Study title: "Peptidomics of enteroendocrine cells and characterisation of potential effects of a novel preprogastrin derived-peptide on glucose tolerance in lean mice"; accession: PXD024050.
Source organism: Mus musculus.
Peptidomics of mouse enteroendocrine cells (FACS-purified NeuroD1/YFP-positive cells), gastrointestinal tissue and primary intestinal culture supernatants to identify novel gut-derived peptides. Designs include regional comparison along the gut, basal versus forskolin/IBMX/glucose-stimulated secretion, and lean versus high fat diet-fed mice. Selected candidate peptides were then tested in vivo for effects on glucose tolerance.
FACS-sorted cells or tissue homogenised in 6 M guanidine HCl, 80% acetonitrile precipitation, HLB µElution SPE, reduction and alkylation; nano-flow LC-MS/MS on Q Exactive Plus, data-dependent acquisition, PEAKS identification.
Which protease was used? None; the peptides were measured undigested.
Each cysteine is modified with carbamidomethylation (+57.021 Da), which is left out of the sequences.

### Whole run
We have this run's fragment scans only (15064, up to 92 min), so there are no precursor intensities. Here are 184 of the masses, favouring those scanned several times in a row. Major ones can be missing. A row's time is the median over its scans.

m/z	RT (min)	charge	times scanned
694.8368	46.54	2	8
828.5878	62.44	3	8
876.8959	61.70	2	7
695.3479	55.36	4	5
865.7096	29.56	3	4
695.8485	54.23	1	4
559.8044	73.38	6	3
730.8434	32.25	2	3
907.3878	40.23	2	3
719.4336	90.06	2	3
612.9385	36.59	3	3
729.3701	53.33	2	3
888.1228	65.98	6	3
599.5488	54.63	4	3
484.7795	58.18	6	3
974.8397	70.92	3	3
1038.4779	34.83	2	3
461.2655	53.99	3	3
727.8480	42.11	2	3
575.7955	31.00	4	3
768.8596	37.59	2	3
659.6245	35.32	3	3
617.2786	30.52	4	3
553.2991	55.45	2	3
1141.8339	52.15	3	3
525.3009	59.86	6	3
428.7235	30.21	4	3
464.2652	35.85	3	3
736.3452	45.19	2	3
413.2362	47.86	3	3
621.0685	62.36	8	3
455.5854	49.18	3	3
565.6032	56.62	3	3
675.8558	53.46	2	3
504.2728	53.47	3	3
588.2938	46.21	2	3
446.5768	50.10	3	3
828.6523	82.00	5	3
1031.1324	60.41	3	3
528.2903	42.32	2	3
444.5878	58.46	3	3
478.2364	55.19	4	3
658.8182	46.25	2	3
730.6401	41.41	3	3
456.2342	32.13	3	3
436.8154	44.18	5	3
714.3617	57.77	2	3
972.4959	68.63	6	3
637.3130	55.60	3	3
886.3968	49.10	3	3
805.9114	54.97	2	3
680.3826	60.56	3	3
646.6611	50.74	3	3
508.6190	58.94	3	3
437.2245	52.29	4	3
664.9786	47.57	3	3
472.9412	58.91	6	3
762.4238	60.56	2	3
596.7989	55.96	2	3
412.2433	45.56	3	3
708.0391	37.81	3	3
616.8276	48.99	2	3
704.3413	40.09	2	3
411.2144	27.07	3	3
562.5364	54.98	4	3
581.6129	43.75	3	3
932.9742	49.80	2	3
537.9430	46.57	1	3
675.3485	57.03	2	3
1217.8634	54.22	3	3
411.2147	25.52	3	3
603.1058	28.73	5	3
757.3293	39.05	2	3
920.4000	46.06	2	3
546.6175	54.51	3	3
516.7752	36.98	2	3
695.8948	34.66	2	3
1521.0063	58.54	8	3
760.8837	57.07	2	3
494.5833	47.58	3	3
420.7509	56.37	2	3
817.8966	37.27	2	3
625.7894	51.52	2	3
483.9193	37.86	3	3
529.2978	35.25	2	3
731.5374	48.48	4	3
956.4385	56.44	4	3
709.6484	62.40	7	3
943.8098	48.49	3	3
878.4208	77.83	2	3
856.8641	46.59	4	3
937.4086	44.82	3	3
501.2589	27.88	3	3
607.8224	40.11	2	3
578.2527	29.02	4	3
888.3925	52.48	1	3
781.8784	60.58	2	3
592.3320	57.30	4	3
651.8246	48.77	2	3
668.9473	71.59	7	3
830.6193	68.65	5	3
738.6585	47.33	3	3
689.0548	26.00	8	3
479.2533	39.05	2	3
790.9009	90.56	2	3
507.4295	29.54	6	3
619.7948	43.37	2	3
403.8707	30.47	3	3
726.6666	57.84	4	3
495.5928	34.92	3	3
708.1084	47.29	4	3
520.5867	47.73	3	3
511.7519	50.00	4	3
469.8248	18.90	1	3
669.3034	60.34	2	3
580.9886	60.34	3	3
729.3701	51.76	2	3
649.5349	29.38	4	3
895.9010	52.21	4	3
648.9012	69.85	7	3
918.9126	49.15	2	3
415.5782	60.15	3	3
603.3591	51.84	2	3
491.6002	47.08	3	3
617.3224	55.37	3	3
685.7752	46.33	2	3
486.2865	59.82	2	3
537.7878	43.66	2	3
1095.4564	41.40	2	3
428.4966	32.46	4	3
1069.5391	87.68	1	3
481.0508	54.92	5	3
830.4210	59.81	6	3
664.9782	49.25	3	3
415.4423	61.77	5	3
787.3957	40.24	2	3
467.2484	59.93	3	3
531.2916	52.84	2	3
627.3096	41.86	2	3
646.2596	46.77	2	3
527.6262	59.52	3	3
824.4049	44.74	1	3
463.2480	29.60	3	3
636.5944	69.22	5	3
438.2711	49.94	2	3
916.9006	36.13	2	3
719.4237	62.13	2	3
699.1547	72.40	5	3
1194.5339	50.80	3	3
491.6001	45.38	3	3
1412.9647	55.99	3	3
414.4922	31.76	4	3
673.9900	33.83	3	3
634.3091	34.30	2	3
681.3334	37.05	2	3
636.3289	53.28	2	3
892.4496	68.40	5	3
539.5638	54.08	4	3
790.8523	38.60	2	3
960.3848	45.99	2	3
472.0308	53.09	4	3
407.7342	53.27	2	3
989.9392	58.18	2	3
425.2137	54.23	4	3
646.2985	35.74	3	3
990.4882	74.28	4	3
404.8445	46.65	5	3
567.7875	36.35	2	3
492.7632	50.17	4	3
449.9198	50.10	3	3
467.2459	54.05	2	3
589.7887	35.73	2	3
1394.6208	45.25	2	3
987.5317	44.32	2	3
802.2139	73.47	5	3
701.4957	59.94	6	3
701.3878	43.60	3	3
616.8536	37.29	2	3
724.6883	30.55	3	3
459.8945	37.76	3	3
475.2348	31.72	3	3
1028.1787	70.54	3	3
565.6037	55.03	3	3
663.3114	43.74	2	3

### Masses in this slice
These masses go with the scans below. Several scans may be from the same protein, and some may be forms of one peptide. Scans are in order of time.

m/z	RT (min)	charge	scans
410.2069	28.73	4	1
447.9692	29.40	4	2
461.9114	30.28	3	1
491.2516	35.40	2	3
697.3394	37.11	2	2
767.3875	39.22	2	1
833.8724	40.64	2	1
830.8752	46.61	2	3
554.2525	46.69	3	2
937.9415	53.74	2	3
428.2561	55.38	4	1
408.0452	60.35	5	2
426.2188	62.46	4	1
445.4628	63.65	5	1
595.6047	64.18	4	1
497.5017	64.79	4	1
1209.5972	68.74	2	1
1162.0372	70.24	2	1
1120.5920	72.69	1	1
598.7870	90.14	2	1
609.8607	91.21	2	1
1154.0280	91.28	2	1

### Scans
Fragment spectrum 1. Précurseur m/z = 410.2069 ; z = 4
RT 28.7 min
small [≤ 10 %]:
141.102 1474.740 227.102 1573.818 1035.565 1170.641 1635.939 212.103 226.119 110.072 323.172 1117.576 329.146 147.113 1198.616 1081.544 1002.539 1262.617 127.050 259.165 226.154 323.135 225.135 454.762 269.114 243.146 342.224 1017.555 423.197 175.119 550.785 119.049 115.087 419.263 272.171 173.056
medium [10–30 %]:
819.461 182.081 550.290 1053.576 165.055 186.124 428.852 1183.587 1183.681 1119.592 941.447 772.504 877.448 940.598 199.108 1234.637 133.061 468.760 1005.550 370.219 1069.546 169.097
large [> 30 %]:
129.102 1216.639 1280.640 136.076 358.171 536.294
Top candidate: GKGDPNKPRGKM(ox)SSY (prob. 98%)
Ion assignments: imm(Y) at 136.08, b2-NH3 at 169.10, y1 at 182.08, b2 at 186.12, b3-H2O at 225.14, b3-NH3 at 226.12, b3 at 243.15, y2 at 269.11, internal RGK at 342.22, b4 at 358.17, y8-CH4SO at 877.45, y8 at 941.45, y9-CH4SO at 1005.55, y9 at 1069.55, y10-CH4SO at 1119.59, y10 at 1183.59, y11-CH4SO at 1216.64, y11 at 1280.64

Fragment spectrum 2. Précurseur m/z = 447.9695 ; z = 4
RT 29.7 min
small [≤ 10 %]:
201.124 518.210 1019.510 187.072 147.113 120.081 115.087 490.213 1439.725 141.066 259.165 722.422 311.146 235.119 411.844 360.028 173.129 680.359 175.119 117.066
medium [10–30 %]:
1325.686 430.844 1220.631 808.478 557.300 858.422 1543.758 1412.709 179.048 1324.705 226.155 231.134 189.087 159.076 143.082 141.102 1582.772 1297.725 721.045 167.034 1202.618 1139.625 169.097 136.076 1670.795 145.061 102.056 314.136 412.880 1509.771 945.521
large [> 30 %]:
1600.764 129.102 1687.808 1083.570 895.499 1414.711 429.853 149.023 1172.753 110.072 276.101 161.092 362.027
Top candidate: TSGEGHHPKSKRPNPC (prob. 99%)
Ion assignments: imm(E) at 102.06, imm(H) at 110.07, internal SG-CO at 117.07, internal SG at 145.06, internal GE-CO at 159.08, a2 at 161.09, y1 at 179.05, internal GE at 187.07, b2 at 189.09, internal PK at 226.16, internal HP at 235.12, y2 at 276.10, y7 at 858.42, y9 at 1083.57, y10-H2O at 1202.62, y10 at 1220.63, y12 at 1414.71, y13 at 1543.76, y14-H2O at 1582.77, y14 at 1600.76, y15-NH3 at 1670.80, y15 at 1687.81

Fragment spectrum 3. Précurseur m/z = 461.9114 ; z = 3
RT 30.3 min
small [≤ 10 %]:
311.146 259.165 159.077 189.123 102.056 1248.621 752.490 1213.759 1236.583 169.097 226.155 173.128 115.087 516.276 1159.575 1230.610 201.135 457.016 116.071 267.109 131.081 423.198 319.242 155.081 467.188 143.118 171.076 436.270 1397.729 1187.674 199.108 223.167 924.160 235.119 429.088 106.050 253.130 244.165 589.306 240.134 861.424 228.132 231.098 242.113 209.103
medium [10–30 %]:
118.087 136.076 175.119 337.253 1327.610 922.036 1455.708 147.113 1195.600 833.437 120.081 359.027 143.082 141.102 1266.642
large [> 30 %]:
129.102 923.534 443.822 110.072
Top candidate: KVAHSDKPGSTSAV (prob. 90%)
Ion assignments: imm(H) at 110.07, y1 at 118.09, b3-H2O++ at 141.10, y2 at 189.12, b4 at 436.27, b12-H2O++ at 589.31, y9 at 861.42, b12 at 1195.60, b13-H2O at 1248.62, b13 at 1266.64

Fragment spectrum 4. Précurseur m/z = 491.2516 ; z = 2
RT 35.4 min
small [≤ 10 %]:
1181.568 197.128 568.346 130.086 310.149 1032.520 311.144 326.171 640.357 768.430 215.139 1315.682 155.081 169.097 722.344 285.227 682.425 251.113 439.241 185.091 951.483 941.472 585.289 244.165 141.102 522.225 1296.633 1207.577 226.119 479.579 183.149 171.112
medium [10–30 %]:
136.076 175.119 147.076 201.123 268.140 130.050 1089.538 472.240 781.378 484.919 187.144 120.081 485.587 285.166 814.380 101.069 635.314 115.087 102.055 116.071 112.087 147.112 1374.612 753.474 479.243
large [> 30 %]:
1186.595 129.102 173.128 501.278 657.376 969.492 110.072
Top candidate: SLATHPDIQ (prob. 90%)
Ion assignments: imm(Q) at 101.07, imm(H) at 110.07, y1-NH3 at 130.05, y1 at 147.08, a2 at 173.13, b2 at 201.12, a3 at 244.17, internal ATH at 310.15, internal PDI at 326.17, y4 at 472.24, b7 at 722.34, y7 at 781.38

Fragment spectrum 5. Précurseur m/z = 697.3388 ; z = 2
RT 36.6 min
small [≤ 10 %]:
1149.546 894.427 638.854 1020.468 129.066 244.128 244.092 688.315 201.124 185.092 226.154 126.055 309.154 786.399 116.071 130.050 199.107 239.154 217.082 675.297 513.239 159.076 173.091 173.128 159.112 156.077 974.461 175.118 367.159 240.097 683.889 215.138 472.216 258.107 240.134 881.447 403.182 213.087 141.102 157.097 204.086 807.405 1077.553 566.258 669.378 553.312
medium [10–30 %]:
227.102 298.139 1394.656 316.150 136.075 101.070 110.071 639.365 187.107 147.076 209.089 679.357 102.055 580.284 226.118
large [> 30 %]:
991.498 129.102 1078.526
Top candidate: (ac)-TTASPSQVRQNY (prob. 99%)
Ion assignments: imm(Q) at 101.07, a1 at 116.07, imm(Y) at 136.08, b2-H2O at 227.10, b3-H2O at 298.14, b3 at 316.15, b4 at 403.18, y4 at 580.28, y5 at 679.36, y6 at 807.41, y7 at 894.43, y8-NH3 at 974.46, y8 at 991.50, y9 at 1078.53, y10 at 1149.55

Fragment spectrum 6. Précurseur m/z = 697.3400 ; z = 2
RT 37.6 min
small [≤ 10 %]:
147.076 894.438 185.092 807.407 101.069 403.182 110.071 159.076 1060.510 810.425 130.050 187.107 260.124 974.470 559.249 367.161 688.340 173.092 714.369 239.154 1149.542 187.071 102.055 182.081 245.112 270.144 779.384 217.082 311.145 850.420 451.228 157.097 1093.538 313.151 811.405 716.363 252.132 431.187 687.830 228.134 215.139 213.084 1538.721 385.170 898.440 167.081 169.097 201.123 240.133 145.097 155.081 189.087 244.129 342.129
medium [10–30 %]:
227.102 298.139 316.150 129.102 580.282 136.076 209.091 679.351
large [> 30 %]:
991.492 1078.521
The same precursor as scan 5. The peaks in common include that scan's b3, b4, y4, y5, y6, y7, y8 and y9.
Top candidate: (ac)-TTASPSQVRQNY (prob. 99%)
Ion assignments: imm(Y) at 136.08, internal TA-CO at 145.10, internal TA-H2O at 155.08, internal SP-CO at 157.10, internal AS at 159.08, internal SP-H2O at 167.08, internal TA at 173.09, y1 at 182.08, internal SP at 185.09, b2-H2O at 227.10, internal QV at 228.13, b2 at 245.11, internal TAS at 260.12, b3-H2O at 298.14, internal PSQ at 313.15, b3 at 316.15, b4-H2O at 385.17, b4 at 403.18, y4 at 580.28, y5 at 679.35, y6 at 807.41, y7 at 894.44, y8-NH3 at 974.47, y8 at 991.49, y9-H2O at 1060.51, y9 at 1078.52

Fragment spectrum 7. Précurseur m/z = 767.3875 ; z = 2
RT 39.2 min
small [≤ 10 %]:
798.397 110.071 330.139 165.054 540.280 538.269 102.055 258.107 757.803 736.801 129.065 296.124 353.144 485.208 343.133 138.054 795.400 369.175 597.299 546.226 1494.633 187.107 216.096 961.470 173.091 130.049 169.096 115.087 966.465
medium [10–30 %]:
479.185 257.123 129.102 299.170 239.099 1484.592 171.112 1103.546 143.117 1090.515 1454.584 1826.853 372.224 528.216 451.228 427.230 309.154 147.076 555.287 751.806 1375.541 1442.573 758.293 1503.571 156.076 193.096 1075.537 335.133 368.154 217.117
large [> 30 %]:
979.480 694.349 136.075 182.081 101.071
Top candidate: GLQQQPSTPGPLSSH (prob. 99%)
Ion assignments: imm(Q) at 101.07, imm(H) at 110.07, a2 at 143.12, y1 at 156.08, b2 at 171.11, b3 at 299.17, y3 at 330.14, b4 at 427.23, y5 at 540.28, b5 at 555.29, y6 at 597.30, y7 at 694.35, y8 at 795.40, y10-H2O at 961.47, y10 at 979.48, y11-NH3 at 1090.52

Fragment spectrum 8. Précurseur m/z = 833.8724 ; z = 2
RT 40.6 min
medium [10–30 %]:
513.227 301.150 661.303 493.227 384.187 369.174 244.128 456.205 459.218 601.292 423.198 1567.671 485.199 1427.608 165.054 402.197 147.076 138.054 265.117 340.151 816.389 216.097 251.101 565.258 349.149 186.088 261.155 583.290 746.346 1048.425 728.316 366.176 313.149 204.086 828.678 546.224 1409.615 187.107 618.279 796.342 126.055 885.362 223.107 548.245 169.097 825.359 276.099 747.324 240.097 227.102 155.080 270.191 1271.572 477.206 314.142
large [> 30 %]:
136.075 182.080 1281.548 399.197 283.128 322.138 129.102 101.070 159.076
Top candidate: AQTTQAYGQQSYGTY (prob. 90%)
Ion assignments: imm(Q) at 101.07, imm(Y) at 136.08, y1 at 182.08, y2-H2O at 265.12, y2 at 283.13, b3 at 301.15, internal GQQ at 314.14, y3-H2O at 322.14, y3 at 340.15, internal YGQ at 349.15, b4-H2O at 384.19, b4 at 402.20, internal QTTQ at 459.22, internal YGQQ at 477.21, y4-H2O at 485.20, b5-NH3 at 513.23, b6 at 601.29, b7-H2O at 746.35, b7-NH3 at 747.32, p-NH3++ at 825.36, y8-H2O at 885.36, y9-H2O at 1048.43

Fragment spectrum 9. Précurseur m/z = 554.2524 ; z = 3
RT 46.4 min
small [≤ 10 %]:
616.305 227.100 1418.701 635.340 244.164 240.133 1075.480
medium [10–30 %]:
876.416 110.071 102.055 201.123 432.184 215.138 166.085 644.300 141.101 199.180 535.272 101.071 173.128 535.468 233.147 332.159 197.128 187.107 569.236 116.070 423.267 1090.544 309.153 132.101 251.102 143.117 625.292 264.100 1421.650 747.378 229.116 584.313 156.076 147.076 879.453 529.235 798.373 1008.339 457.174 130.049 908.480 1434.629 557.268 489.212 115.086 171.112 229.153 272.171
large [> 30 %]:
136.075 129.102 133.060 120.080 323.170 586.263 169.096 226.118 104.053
Top candidate: PAYPAGSPGYNPPQMN (prob. 99%)
Ion assignments: imm(Q) at 101.07, imm(M) at 104.05, y1 at 133.06, imm(Y) at 136.08, a2 at 141.10, b2 at 169.10, internal PAG at 226.12, y2 at 264.10, internal NPP at 309.15, internal PPQ at 323.17, b3 at 332.16, internal PGYN at 432.18, y4 at 489.21, internal PGYNP at 529.24, b6 at 557.27, y5-NH3 at 569.24, y5 at 586.26, a7 at 616.31, b7 at 644.30, b9 at 798.37, b11 at 1075.48

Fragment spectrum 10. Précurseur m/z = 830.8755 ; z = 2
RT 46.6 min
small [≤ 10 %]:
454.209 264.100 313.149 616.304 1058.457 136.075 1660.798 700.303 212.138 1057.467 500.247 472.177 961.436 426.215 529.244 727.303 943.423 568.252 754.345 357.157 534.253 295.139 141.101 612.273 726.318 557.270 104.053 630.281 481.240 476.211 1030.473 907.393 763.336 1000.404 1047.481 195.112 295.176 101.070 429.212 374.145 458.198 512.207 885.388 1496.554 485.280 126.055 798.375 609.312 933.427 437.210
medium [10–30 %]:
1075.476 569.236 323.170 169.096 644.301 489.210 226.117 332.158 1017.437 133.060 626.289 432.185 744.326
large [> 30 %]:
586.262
Same neutral mass as scan 9, in a different charge state and at about the same time. The peaks in common include that scan's b6, b7, b9, b11, y1, y2, y4 and y5.
Top candidate: PAYPAGSPGYNPPQMN (prob. 99%)
Ion assignments: imm(Q) at 101.07, imm(M) at 104.05, y1 at 133.06, imm(Y) at 136.08, a2 at 141.10, b2 at 169.10, internal PP at 195.11, internal PQ at 226.12, y2 at 264.10, internal PAGS at 313.15, internal PPQ at 323.17, b3 at 332.16, internal PQM at 357.16, y3-H2O at 374.15, b4 at 429.21, internal PGYN at 432.19, internal NPPQ at 437.21, internal PPQM at 454.21, y4 at 489.21, b5 at 500.25, b6 at 557.27, y5-NH3 at 569.24, y5 at 586.26, a7 at 616.30, b7-H2O at 626.29, b7 at 644.30, y6 at 700.30, b9 at 798.38, b10-H2O at 943.42, b10 at 961.44, y9 at 1017.44, a11 at 1047.48, b11-H2O at 1057.47, b11-NH3 at 1058.46, b11 at 1075.48

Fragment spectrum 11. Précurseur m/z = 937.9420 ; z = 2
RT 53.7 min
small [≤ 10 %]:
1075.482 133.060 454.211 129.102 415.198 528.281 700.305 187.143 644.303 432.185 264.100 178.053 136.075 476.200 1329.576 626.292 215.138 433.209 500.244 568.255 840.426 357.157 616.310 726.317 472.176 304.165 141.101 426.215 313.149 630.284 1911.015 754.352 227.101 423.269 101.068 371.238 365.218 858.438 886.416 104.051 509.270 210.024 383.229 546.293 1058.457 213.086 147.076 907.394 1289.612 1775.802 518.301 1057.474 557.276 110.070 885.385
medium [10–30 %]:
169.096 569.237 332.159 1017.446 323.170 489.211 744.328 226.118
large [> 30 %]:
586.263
Compared with scan 10, this peptide measures about 214.13 Da heavier. The peaks in common include that scan's y1, y2, y4, y5, y6 and y9. Shifted by that mass: that scan's b2 to 383.23 (b4 here), b3 to 546.29 (b5 here), b7 to 858.44 (b9 here), b11 to 1289.61 (b13 here).
Top candidate: TIPAYPAGSPGYNPPQMN (prob. 99%)
Ion assignments: imm(M) at 104.05, y1 at 133.06, imm(Y) at 136.08, internal PA-CO at 141.10, internal PA at 169.10, a2 at 187.14, b2 at 215.14, internal PQ at 226.12, y2 at 264.10, internal PAGS at 313.15, internal PPQ at 323.17, internal PAY at 332.16, internal PQM at 357.16, b4-H2O at 365.22, b4 at 383.23, internal PGYN at 432.19, internal PPQM at 454.21, y4 at 489.21, b5-H2O at 528.28, b5 at 546.29, y5-NH3 at 569.24, y5 at 586.26, internal PGYNPP at 626.29, y6 at 700.31, b9-H2O at 840.43, b9 at 858.44, y9 at 1017.45, b13 at 1289.61, y13 at 1329.58

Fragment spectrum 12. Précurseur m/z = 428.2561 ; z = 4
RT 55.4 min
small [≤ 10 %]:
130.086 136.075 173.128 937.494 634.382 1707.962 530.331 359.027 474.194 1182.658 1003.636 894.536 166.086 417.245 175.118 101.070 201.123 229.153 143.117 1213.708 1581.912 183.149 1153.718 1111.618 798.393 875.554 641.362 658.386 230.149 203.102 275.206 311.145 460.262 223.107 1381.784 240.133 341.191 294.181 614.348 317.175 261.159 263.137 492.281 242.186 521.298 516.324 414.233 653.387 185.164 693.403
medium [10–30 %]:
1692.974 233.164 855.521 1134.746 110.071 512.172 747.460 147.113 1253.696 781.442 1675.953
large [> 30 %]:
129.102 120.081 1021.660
Top candidate: KVTKAAGTKKQFQKF (prob. 99%)
Ion assignments: imm(Q) at 101.07, imm(F) at 120.08, y1 at 166.09, y2 at 294.18, y9 at 1111.62, y10 at 1182.66, y11 at 1253.70, y12 at 1381.78, y14 at 1581.91

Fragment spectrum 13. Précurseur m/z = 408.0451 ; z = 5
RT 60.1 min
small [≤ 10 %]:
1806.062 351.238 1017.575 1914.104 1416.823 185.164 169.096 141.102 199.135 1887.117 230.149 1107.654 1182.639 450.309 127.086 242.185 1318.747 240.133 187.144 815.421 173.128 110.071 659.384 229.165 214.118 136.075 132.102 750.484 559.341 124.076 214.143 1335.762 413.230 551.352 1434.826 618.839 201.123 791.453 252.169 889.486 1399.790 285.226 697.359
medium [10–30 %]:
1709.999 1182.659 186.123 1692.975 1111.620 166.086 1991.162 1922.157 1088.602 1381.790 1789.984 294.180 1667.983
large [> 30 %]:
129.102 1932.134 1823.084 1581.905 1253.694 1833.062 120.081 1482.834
Compared with scan 12, the neutral mass is about 326.19 Da heavier. Recurring here: that scan's y1, y2, y9, y10, y11, y12 and y14.
Top candidate: NVLKVTKAAGTKKQFQKF (prob. 99%)
Ion assignments: imm(F) at 120.08, y1 at 166.09, internal VT-CO at 173.13, a2 at 186.12, internal VT at 201.12, b2 at 214.12, internal TK at 230.15, internal LK at 242.19, y2 at 294.18, y6++ at 413.23, y11-NH3++ at 618.84, y5 at 697.36, y14++ at 791.45, y9 at 1111.62, y10 at 1182.66, y11 at 1253.69, y12 at 1381.79, y13 at 1482.83, y14 at 1581.91, y15-NH3 at 1692.98, y15 at 1710.00, y16-NH3 at 1806.06, y16 at 1823.08, y17 at 1922.16

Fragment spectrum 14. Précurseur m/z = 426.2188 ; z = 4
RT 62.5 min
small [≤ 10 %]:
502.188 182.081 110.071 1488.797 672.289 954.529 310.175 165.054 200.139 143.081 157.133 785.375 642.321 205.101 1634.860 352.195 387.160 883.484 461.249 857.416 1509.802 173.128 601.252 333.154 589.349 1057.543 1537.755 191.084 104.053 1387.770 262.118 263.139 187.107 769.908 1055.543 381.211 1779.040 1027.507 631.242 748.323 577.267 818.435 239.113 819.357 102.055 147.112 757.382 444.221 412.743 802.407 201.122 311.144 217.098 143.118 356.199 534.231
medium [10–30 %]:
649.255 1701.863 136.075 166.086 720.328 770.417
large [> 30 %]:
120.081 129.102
Top candidate: FDRDDVALKNFAKY (prob. 99%)
Ion assignments: imm(F) at 120.08, imm(Y) at 136.08, y1 at 182.08, internal AK at 200.14, internal NF at 262.12, y2 at 310.18, internal NFA at 333.15, y3 at 381.21, internal DRD at 387.16, internal KNFA at 461.25, internal DRDD at 502.19, b4 at 534.23, b5-H2O at 631.24, y5 at 642.32, b5 at 649.26, a6 at 720.33, b6 at 748.32, y6 at 770.42, b7 at 819.36, y8 at 954.53, y13-NH3 at 1537.76, p at 1701.86

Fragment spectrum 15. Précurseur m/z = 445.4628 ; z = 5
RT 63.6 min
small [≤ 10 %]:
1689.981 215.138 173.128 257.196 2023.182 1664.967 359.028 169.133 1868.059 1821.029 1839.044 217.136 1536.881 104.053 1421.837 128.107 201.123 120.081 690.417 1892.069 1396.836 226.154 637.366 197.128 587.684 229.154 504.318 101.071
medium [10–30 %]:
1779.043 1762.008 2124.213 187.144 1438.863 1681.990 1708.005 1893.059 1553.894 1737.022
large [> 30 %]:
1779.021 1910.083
Top candidate: VTIMPKDIQLARRIRGERA (prob. 90%)
Ion assignments: imm(Q) at 101.07, imm(M) at 104.05, a2 at 173.13, internal TI-CO at 187.14, internal TI-H2O at 197.13, b2 at 201.12, internal TI at 215.14, internal PK at 226.15, y16+++ at 637.37, y12-NH3 at 1421.84, y12 at 1438.86, y13-NH3 at 1536.88, y13 at 1553.89, y14-NH3 at 1664.97, y14 at 1681.99, y15-NH3 at 1762.01, y15 at 1779.04, y16-H2O at 1892.07, y16-NH3 at 1893.06, y16 at 1910.08, y17 at 2023.18, y18 at 2124.21

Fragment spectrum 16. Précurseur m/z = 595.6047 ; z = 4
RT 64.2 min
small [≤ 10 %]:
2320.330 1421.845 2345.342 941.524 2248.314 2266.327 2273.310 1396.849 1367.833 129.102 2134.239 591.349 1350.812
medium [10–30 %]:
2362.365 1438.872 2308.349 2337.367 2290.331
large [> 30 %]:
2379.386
Top candidate: RVTIMPKDIQLARRIRGERA (prob. 60%)
Ion assignments: p-NH3++++ at 591.35, b8 at 941.52, y12-NH3 at 1421.85, y12 at 1438.87, b18 at 2134.24, b19-NH3 at 2273.31, b19 at 2290.33, p at 2379.39

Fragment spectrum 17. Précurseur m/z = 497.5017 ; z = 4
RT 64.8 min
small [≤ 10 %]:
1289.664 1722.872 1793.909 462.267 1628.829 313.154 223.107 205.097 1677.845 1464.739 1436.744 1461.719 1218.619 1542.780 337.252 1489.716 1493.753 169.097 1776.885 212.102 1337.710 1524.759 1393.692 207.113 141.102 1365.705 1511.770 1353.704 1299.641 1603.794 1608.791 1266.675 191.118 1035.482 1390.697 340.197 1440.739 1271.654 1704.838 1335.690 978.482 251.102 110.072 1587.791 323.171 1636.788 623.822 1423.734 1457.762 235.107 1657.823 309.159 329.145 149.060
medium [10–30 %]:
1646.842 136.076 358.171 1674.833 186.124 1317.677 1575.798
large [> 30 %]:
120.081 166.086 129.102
Top candidate: GKGDPNKPRGKMSSYAFF (prob. 90%)
Ion assignments: imm(F) at 120.08, imm(Y) at 136.08, y1 at 166.09, b2-NH3 at 169.10, b2 at 186.12, internal YA-CO at 207.11, internal PN at 212.10, internal SY-CO at 223.11, internal YA at 235.11, internal SY at 251.10, y2 at 313.15, internal PNK at 340.20, b4 at 358.17, b12 at 1266.68, b13-H2O at 1335.69, b13 at 1353.70, b14 at 1440.74, a15 at 1575.80, b15 at 1603.79, a16 at 1646.84, b16-NH3 at 1657.82, b16 at 1674.83

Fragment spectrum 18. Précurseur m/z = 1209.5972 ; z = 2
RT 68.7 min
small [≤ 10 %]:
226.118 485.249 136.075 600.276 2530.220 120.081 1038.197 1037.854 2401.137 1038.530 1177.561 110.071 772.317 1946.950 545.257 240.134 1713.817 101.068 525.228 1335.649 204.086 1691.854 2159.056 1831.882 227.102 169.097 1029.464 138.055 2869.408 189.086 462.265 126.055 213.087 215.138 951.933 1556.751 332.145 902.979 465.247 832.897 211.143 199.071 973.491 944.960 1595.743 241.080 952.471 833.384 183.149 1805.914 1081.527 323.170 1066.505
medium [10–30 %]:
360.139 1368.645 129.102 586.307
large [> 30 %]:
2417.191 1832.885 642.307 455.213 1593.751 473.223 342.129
Top candidate: (ac)-TDTLLPAAPQPLEKEGDDYFR (prob. 99%)
Ion assignments: imm(F) at 120.08, imm(Y) at 136.08, internal PA at 169.10, internal LP-CO at 183.15, internal LP at 211.14, internal TL at 215.14, internal PQ at 226.12, internal PAA at 240.13, b2-H2O at 241.08, internal PQP at 323.17, a3 at 332.15, b3-H2O at 342.13, b3 at 360.14, b4-H2O at 455.21, internal PAAPQ at 465.25, b4 at 473.22, y3 at 485.25, b5 at 586.31, y4 at 600.28, y6 at 772.32, y14++ at 832.90, y17++ at 973.49, y8 at 1029.46, y11 at 1368.65, y13 at 1593.75, y16 at 1832.89

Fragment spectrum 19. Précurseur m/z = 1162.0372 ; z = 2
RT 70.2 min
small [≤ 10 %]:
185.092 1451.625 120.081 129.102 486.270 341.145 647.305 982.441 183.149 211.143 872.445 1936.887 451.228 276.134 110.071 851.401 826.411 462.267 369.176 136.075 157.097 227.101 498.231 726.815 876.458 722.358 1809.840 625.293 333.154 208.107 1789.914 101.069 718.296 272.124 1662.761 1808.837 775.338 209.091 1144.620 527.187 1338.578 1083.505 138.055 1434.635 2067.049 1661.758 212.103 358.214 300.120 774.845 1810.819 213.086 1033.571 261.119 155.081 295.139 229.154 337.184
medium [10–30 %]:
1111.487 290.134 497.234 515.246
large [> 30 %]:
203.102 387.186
Top candidate: ILDGWHEMEPENPLFQPSPS (prob. 99%)
Ion assignments: imm(Q) at 101.07, imm(H) at 110.07, imm(F) at 120.08, internal PL-CO at 183.15, y2-H2O at 185.09, y2 at 203.10, internal EP-H2O at 209.09, internal PL at 211.14, internal NP at 212.10, internal EP at 227.10, y3-H2O at 272.12, internal FQ at 276.13, y3 at 290.13, internal PEN at 341.15, internal PLF at 358.21, y4-H2O at 369.18, y4 at 387.19, internal PLFQ at 486.27, y5-H2O at 497.23, y5 at 515.25, internal HEME at 527.19, b6 at 722.36, b13++ at 774.85, b7 at 851.40, y8 at 872.45, b8 at 982.44, b9 at 1111.49, b12 at 1451.63, b14 at 1661.76, b14 13C at 1662.76, b15 at 1808.84, b15 13C at 1809.84, b16 at 1936.89

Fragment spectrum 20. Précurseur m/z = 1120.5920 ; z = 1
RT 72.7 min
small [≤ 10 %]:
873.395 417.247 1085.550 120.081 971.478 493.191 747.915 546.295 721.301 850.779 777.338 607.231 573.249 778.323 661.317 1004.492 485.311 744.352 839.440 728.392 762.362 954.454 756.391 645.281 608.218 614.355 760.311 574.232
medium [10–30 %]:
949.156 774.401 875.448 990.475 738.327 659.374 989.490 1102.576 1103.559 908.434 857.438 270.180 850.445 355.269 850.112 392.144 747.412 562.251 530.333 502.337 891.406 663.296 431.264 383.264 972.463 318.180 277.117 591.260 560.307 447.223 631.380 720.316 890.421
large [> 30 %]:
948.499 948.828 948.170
Top candidate: LVGLFEDTNL (prob. 99%)
Ion assignments: imm(F) at 120.08, b3 at 270.18, internal GLF at 318.18, a4 at 355.27, b4 at 383.26, internal FED at 392.14, internal VGLF at 417.25, internal GLFE at 447.22, internal FEDT at 493.19, a5 at 502.34, b5 at 530.33, y5-H2O at 573.25, y5-NH3 at 574.23, y5 at 591.26, a6 at 631.38, b6 at 659.37, y6-H2O at 720.32, y6-NH3 at 721.30, y6 at 738.33, b7-H2O at 756.39, b7 at 774.40, b8-H2O at 857.44, b8 at 875.45, y8-H2O at 890.42, y8-NH3 at 891.41, y8 at 908.43, b9-H2O at 971.48, b9-NH3 at 972.46, b9 at 989.49, y9-NH3 at 990.48, p-H2O at 1102.58, p-NH3 at 1103.56

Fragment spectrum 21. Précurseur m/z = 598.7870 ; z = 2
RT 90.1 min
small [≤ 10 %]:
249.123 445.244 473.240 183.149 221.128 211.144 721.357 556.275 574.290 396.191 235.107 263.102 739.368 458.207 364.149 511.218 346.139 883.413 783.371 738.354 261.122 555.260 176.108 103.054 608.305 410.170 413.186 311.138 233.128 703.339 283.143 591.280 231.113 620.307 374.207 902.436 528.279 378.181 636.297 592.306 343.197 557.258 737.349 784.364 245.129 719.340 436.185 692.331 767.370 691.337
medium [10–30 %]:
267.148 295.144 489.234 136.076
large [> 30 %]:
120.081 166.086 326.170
Top candidate: FFYPLDFTF (prob. 99%)
Ion assignments: imm(F) at 120.08, imm(Y) at 136.08, y1 at 166.09, internal PL-CO at 183.15, internal PL at 211.14, internal YP-CO at 233.13, internal DF-CO at 235.11, y2-H2O at 249.12, internal YP at 261.12, internal DF at 263.10, a2 at 267.15, internal FY-CO at 283.14, b2 at 295.14, internal FY at 311.14, internal PLD at 326.17, internal DFT-H2O at 346.14, internal DFT at 364.15, internal YPL at 374.21, y3-H2O at 396.19, b3 at 458.21, internal PLDF at 473.24, internal YPLD at 489.23, y4-H2O at 511.22, b4 at 555.26, internal PLDFT at 574.29, y6-H2O at 721.36, y6 at 739.37, b6 at 783.37, y7 at 902.44

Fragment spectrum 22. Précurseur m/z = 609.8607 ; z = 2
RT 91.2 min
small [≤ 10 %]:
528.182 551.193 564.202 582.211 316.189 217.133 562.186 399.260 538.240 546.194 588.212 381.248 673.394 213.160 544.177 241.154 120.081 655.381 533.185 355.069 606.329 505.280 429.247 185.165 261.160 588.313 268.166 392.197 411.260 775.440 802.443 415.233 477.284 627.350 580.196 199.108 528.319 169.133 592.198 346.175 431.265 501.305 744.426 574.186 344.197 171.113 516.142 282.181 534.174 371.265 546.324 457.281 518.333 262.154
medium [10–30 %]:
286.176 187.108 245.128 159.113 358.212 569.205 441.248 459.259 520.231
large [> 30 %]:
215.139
Top candidate: SVVLFPFLTPV (prob. 99%)
Ion assignments: imm(F) at 120.08, a2 at 159.11, internal TP-CO at 171.11, internal VL-CO at 185.17, b2 at 187.11, internal TP at 199.11, internal VL at 213.16, y2 at 215.14, internal FP-CO at 217.13, internal FP at 245.13, internal LF at 261.16, b3-H2O at 268.17, b3 at 286.18, y3 at 316.19, internal LFP at 358.21, a4 at 371.27, b4-H2O at 381.25, internal FPF at 392.20, b4 at 399.26, y4-H2O at 411.26, internal VLFP at 457.28, internal PFLT at 459.26, internal LFPF at 505.28, a5 at 518.33, b5-H2O at 528.32, b5 at 546.32, y6-H2O at 655.38, y6 at 673.39, y7-H2O at 802.44

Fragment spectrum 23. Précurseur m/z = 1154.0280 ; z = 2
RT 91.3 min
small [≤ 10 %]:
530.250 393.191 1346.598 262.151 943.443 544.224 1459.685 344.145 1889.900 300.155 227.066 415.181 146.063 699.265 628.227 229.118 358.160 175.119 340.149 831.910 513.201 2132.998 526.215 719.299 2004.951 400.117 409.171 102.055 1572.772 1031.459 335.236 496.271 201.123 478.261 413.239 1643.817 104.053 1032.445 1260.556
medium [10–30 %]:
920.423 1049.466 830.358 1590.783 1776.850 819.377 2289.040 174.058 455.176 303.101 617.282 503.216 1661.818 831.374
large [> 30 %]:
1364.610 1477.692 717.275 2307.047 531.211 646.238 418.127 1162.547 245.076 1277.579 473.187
Top candidate: (ac)-MEDLDALLSDLETTTSHMSR (prob. 99%)
Ion assignments: imm(E) at 102.06, imm(M) at 104.05, a1 at 146.06, b1 at 174.06, y1 at 175.12, internal LS at 201.12, internal ED-H2O at 227.07, internal DL at 229.12, internal ED at 245.08, y2 at 262.15, internal LDA at 300.16, b2 at 303.10, internal EDL-H2O at 340.15, internal DLD at 344.15, internal EDL at 358.16, y3 at 393.19, b3-H2O at 400.12, internal LDAL at 413.24, internal DLDA at 415.18, b3 at 418.13, internal EDLD at 473.19, a4 at 503.22, b4-H2O at 513.20, y4 at 530.25, b4 at 531.21, y5 at 617.28, b5-H2O at 628.23, b5 at 646.24, b6-H2O at 699.27, b6 at 717.28, y7 at 819.38, b7 at 830.36, y8 at 920.42, b8 at 943.44, y9-H2O at 1031.46, y9-NH3 at 1032.45, y9 at 1049.47, y10 at 1162.55, y11-NH3 at 1260.56, y11 at 1277.58, y12-H2O at 1346.60, y12 at 1364.61, y13-H2O at 1459.69, y13 at 1477.69, y14-H2O at 1572.77, y14 at 1590.78, y15-H2O at 1643.82, y15 at 1661.82, y16 at 1776.85, y18 at 2004.95, p at 2307.05

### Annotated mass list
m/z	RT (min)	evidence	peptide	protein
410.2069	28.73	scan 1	GKGDPNKPRGKM(ox)SSY	Hmgb2
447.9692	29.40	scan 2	TSGEGHHPKSKRPNPC	Ppp1r1b
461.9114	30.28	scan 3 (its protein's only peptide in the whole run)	KVAHSDKPGSTSAV	Vapa (rests on one peptide)
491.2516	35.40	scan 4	SLATHPDIQ	Cyp3a11 (or a close relative)
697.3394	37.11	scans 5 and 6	(ac)-TTASPSQVRQNY	Fth1
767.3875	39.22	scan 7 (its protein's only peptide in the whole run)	GLQQQPSTPGPLSSH	Sec31a (rests on one peptide)
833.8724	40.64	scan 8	AQTTQAYGQQSYGTY	Ewsr1
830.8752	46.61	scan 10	PAYPAGSPGYNPPQMN	Lgals4
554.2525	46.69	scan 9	PAYPAGSPGYNPPQMN	Lgals4
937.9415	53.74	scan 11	TIPAYPAGSPGYNPPQMN	Lgals4
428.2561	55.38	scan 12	KVTKAAGTKKQFQKF	Rps11
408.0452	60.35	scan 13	NVLKVTKAAGTKKQFQKF	Rps11
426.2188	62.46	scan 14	FDRDDVALKNFAKY	Fth1
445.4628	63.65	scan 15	VTIMPKDIQLARRIRGERA	H3-3a (or a close relative)
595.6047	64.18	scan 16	RVTIMPKDIQLARRIRGERA (uncertain)	H3-3a (or a close relative), if the peptide is right
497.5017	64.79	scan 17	GKGDPNKPRGKMSSYAFF	Hmgb2
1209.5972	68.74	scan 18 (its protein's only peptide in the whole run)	(ac)-TDTLLPAAPQPLEKEGDDYFR	Rhpn2 (rests on one peptide)
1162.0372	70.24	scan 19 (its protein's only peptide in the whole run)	ILDGWHEMEPENPLFQPSPS	Hadh (rests on one peptide)
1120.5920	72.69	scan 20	LVGLFEDTNL	H3-3a (or a close relative)
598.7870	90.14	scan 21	FFYPLDFTF	Prdx1 (or a close relative)
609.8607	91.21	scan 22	SVVLFPFLTPV	Cyp3a11 (or a close relative)
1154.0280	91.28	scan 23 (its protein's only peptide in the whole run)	(ac)-MEDLDALLSDLETTTSHMSR	Tgfb1i1 (rests on one peptide)

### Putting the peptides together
- Scans 1 and 17: 2 peptides of High mobility group protein B2 (Hmgb2, P30681). These scans cover residues 2-19 of its 210 residues.
- Scans 4 and 22: 2 peptides of Cytochrome P450 3A11 (Cyp3a11, Q64459). These scans cover residues 222-232 and 321-329 of its 504 residues. Each could also come from a close relative.
- Scans 5, 6 and 14: 2 peptides of Ferritin heavy chain (Fth1, P09528). These scans cover residues 2-13 and 42-55 of its 182 residues.
- Scans 9, 10 and 11: 2 peptides of Galectin-4 (Lgals4, Q8K419). These scans cover residues 164-181 of its 326 residues.
- Scans 12 and 13: 2 peptides of Small ribosomal subunit protein uS17 (Rps11, P62281). These scans cover residues 141-158 of its 158 residues.
- Scans 15 and 20: 2 peptides of Histone H3.3 (H3-3a, P84244). These scans cover residues 101-110 and 118-136 of its 136 residues. Each could also come from a close relative. Scan 16 may belong here too.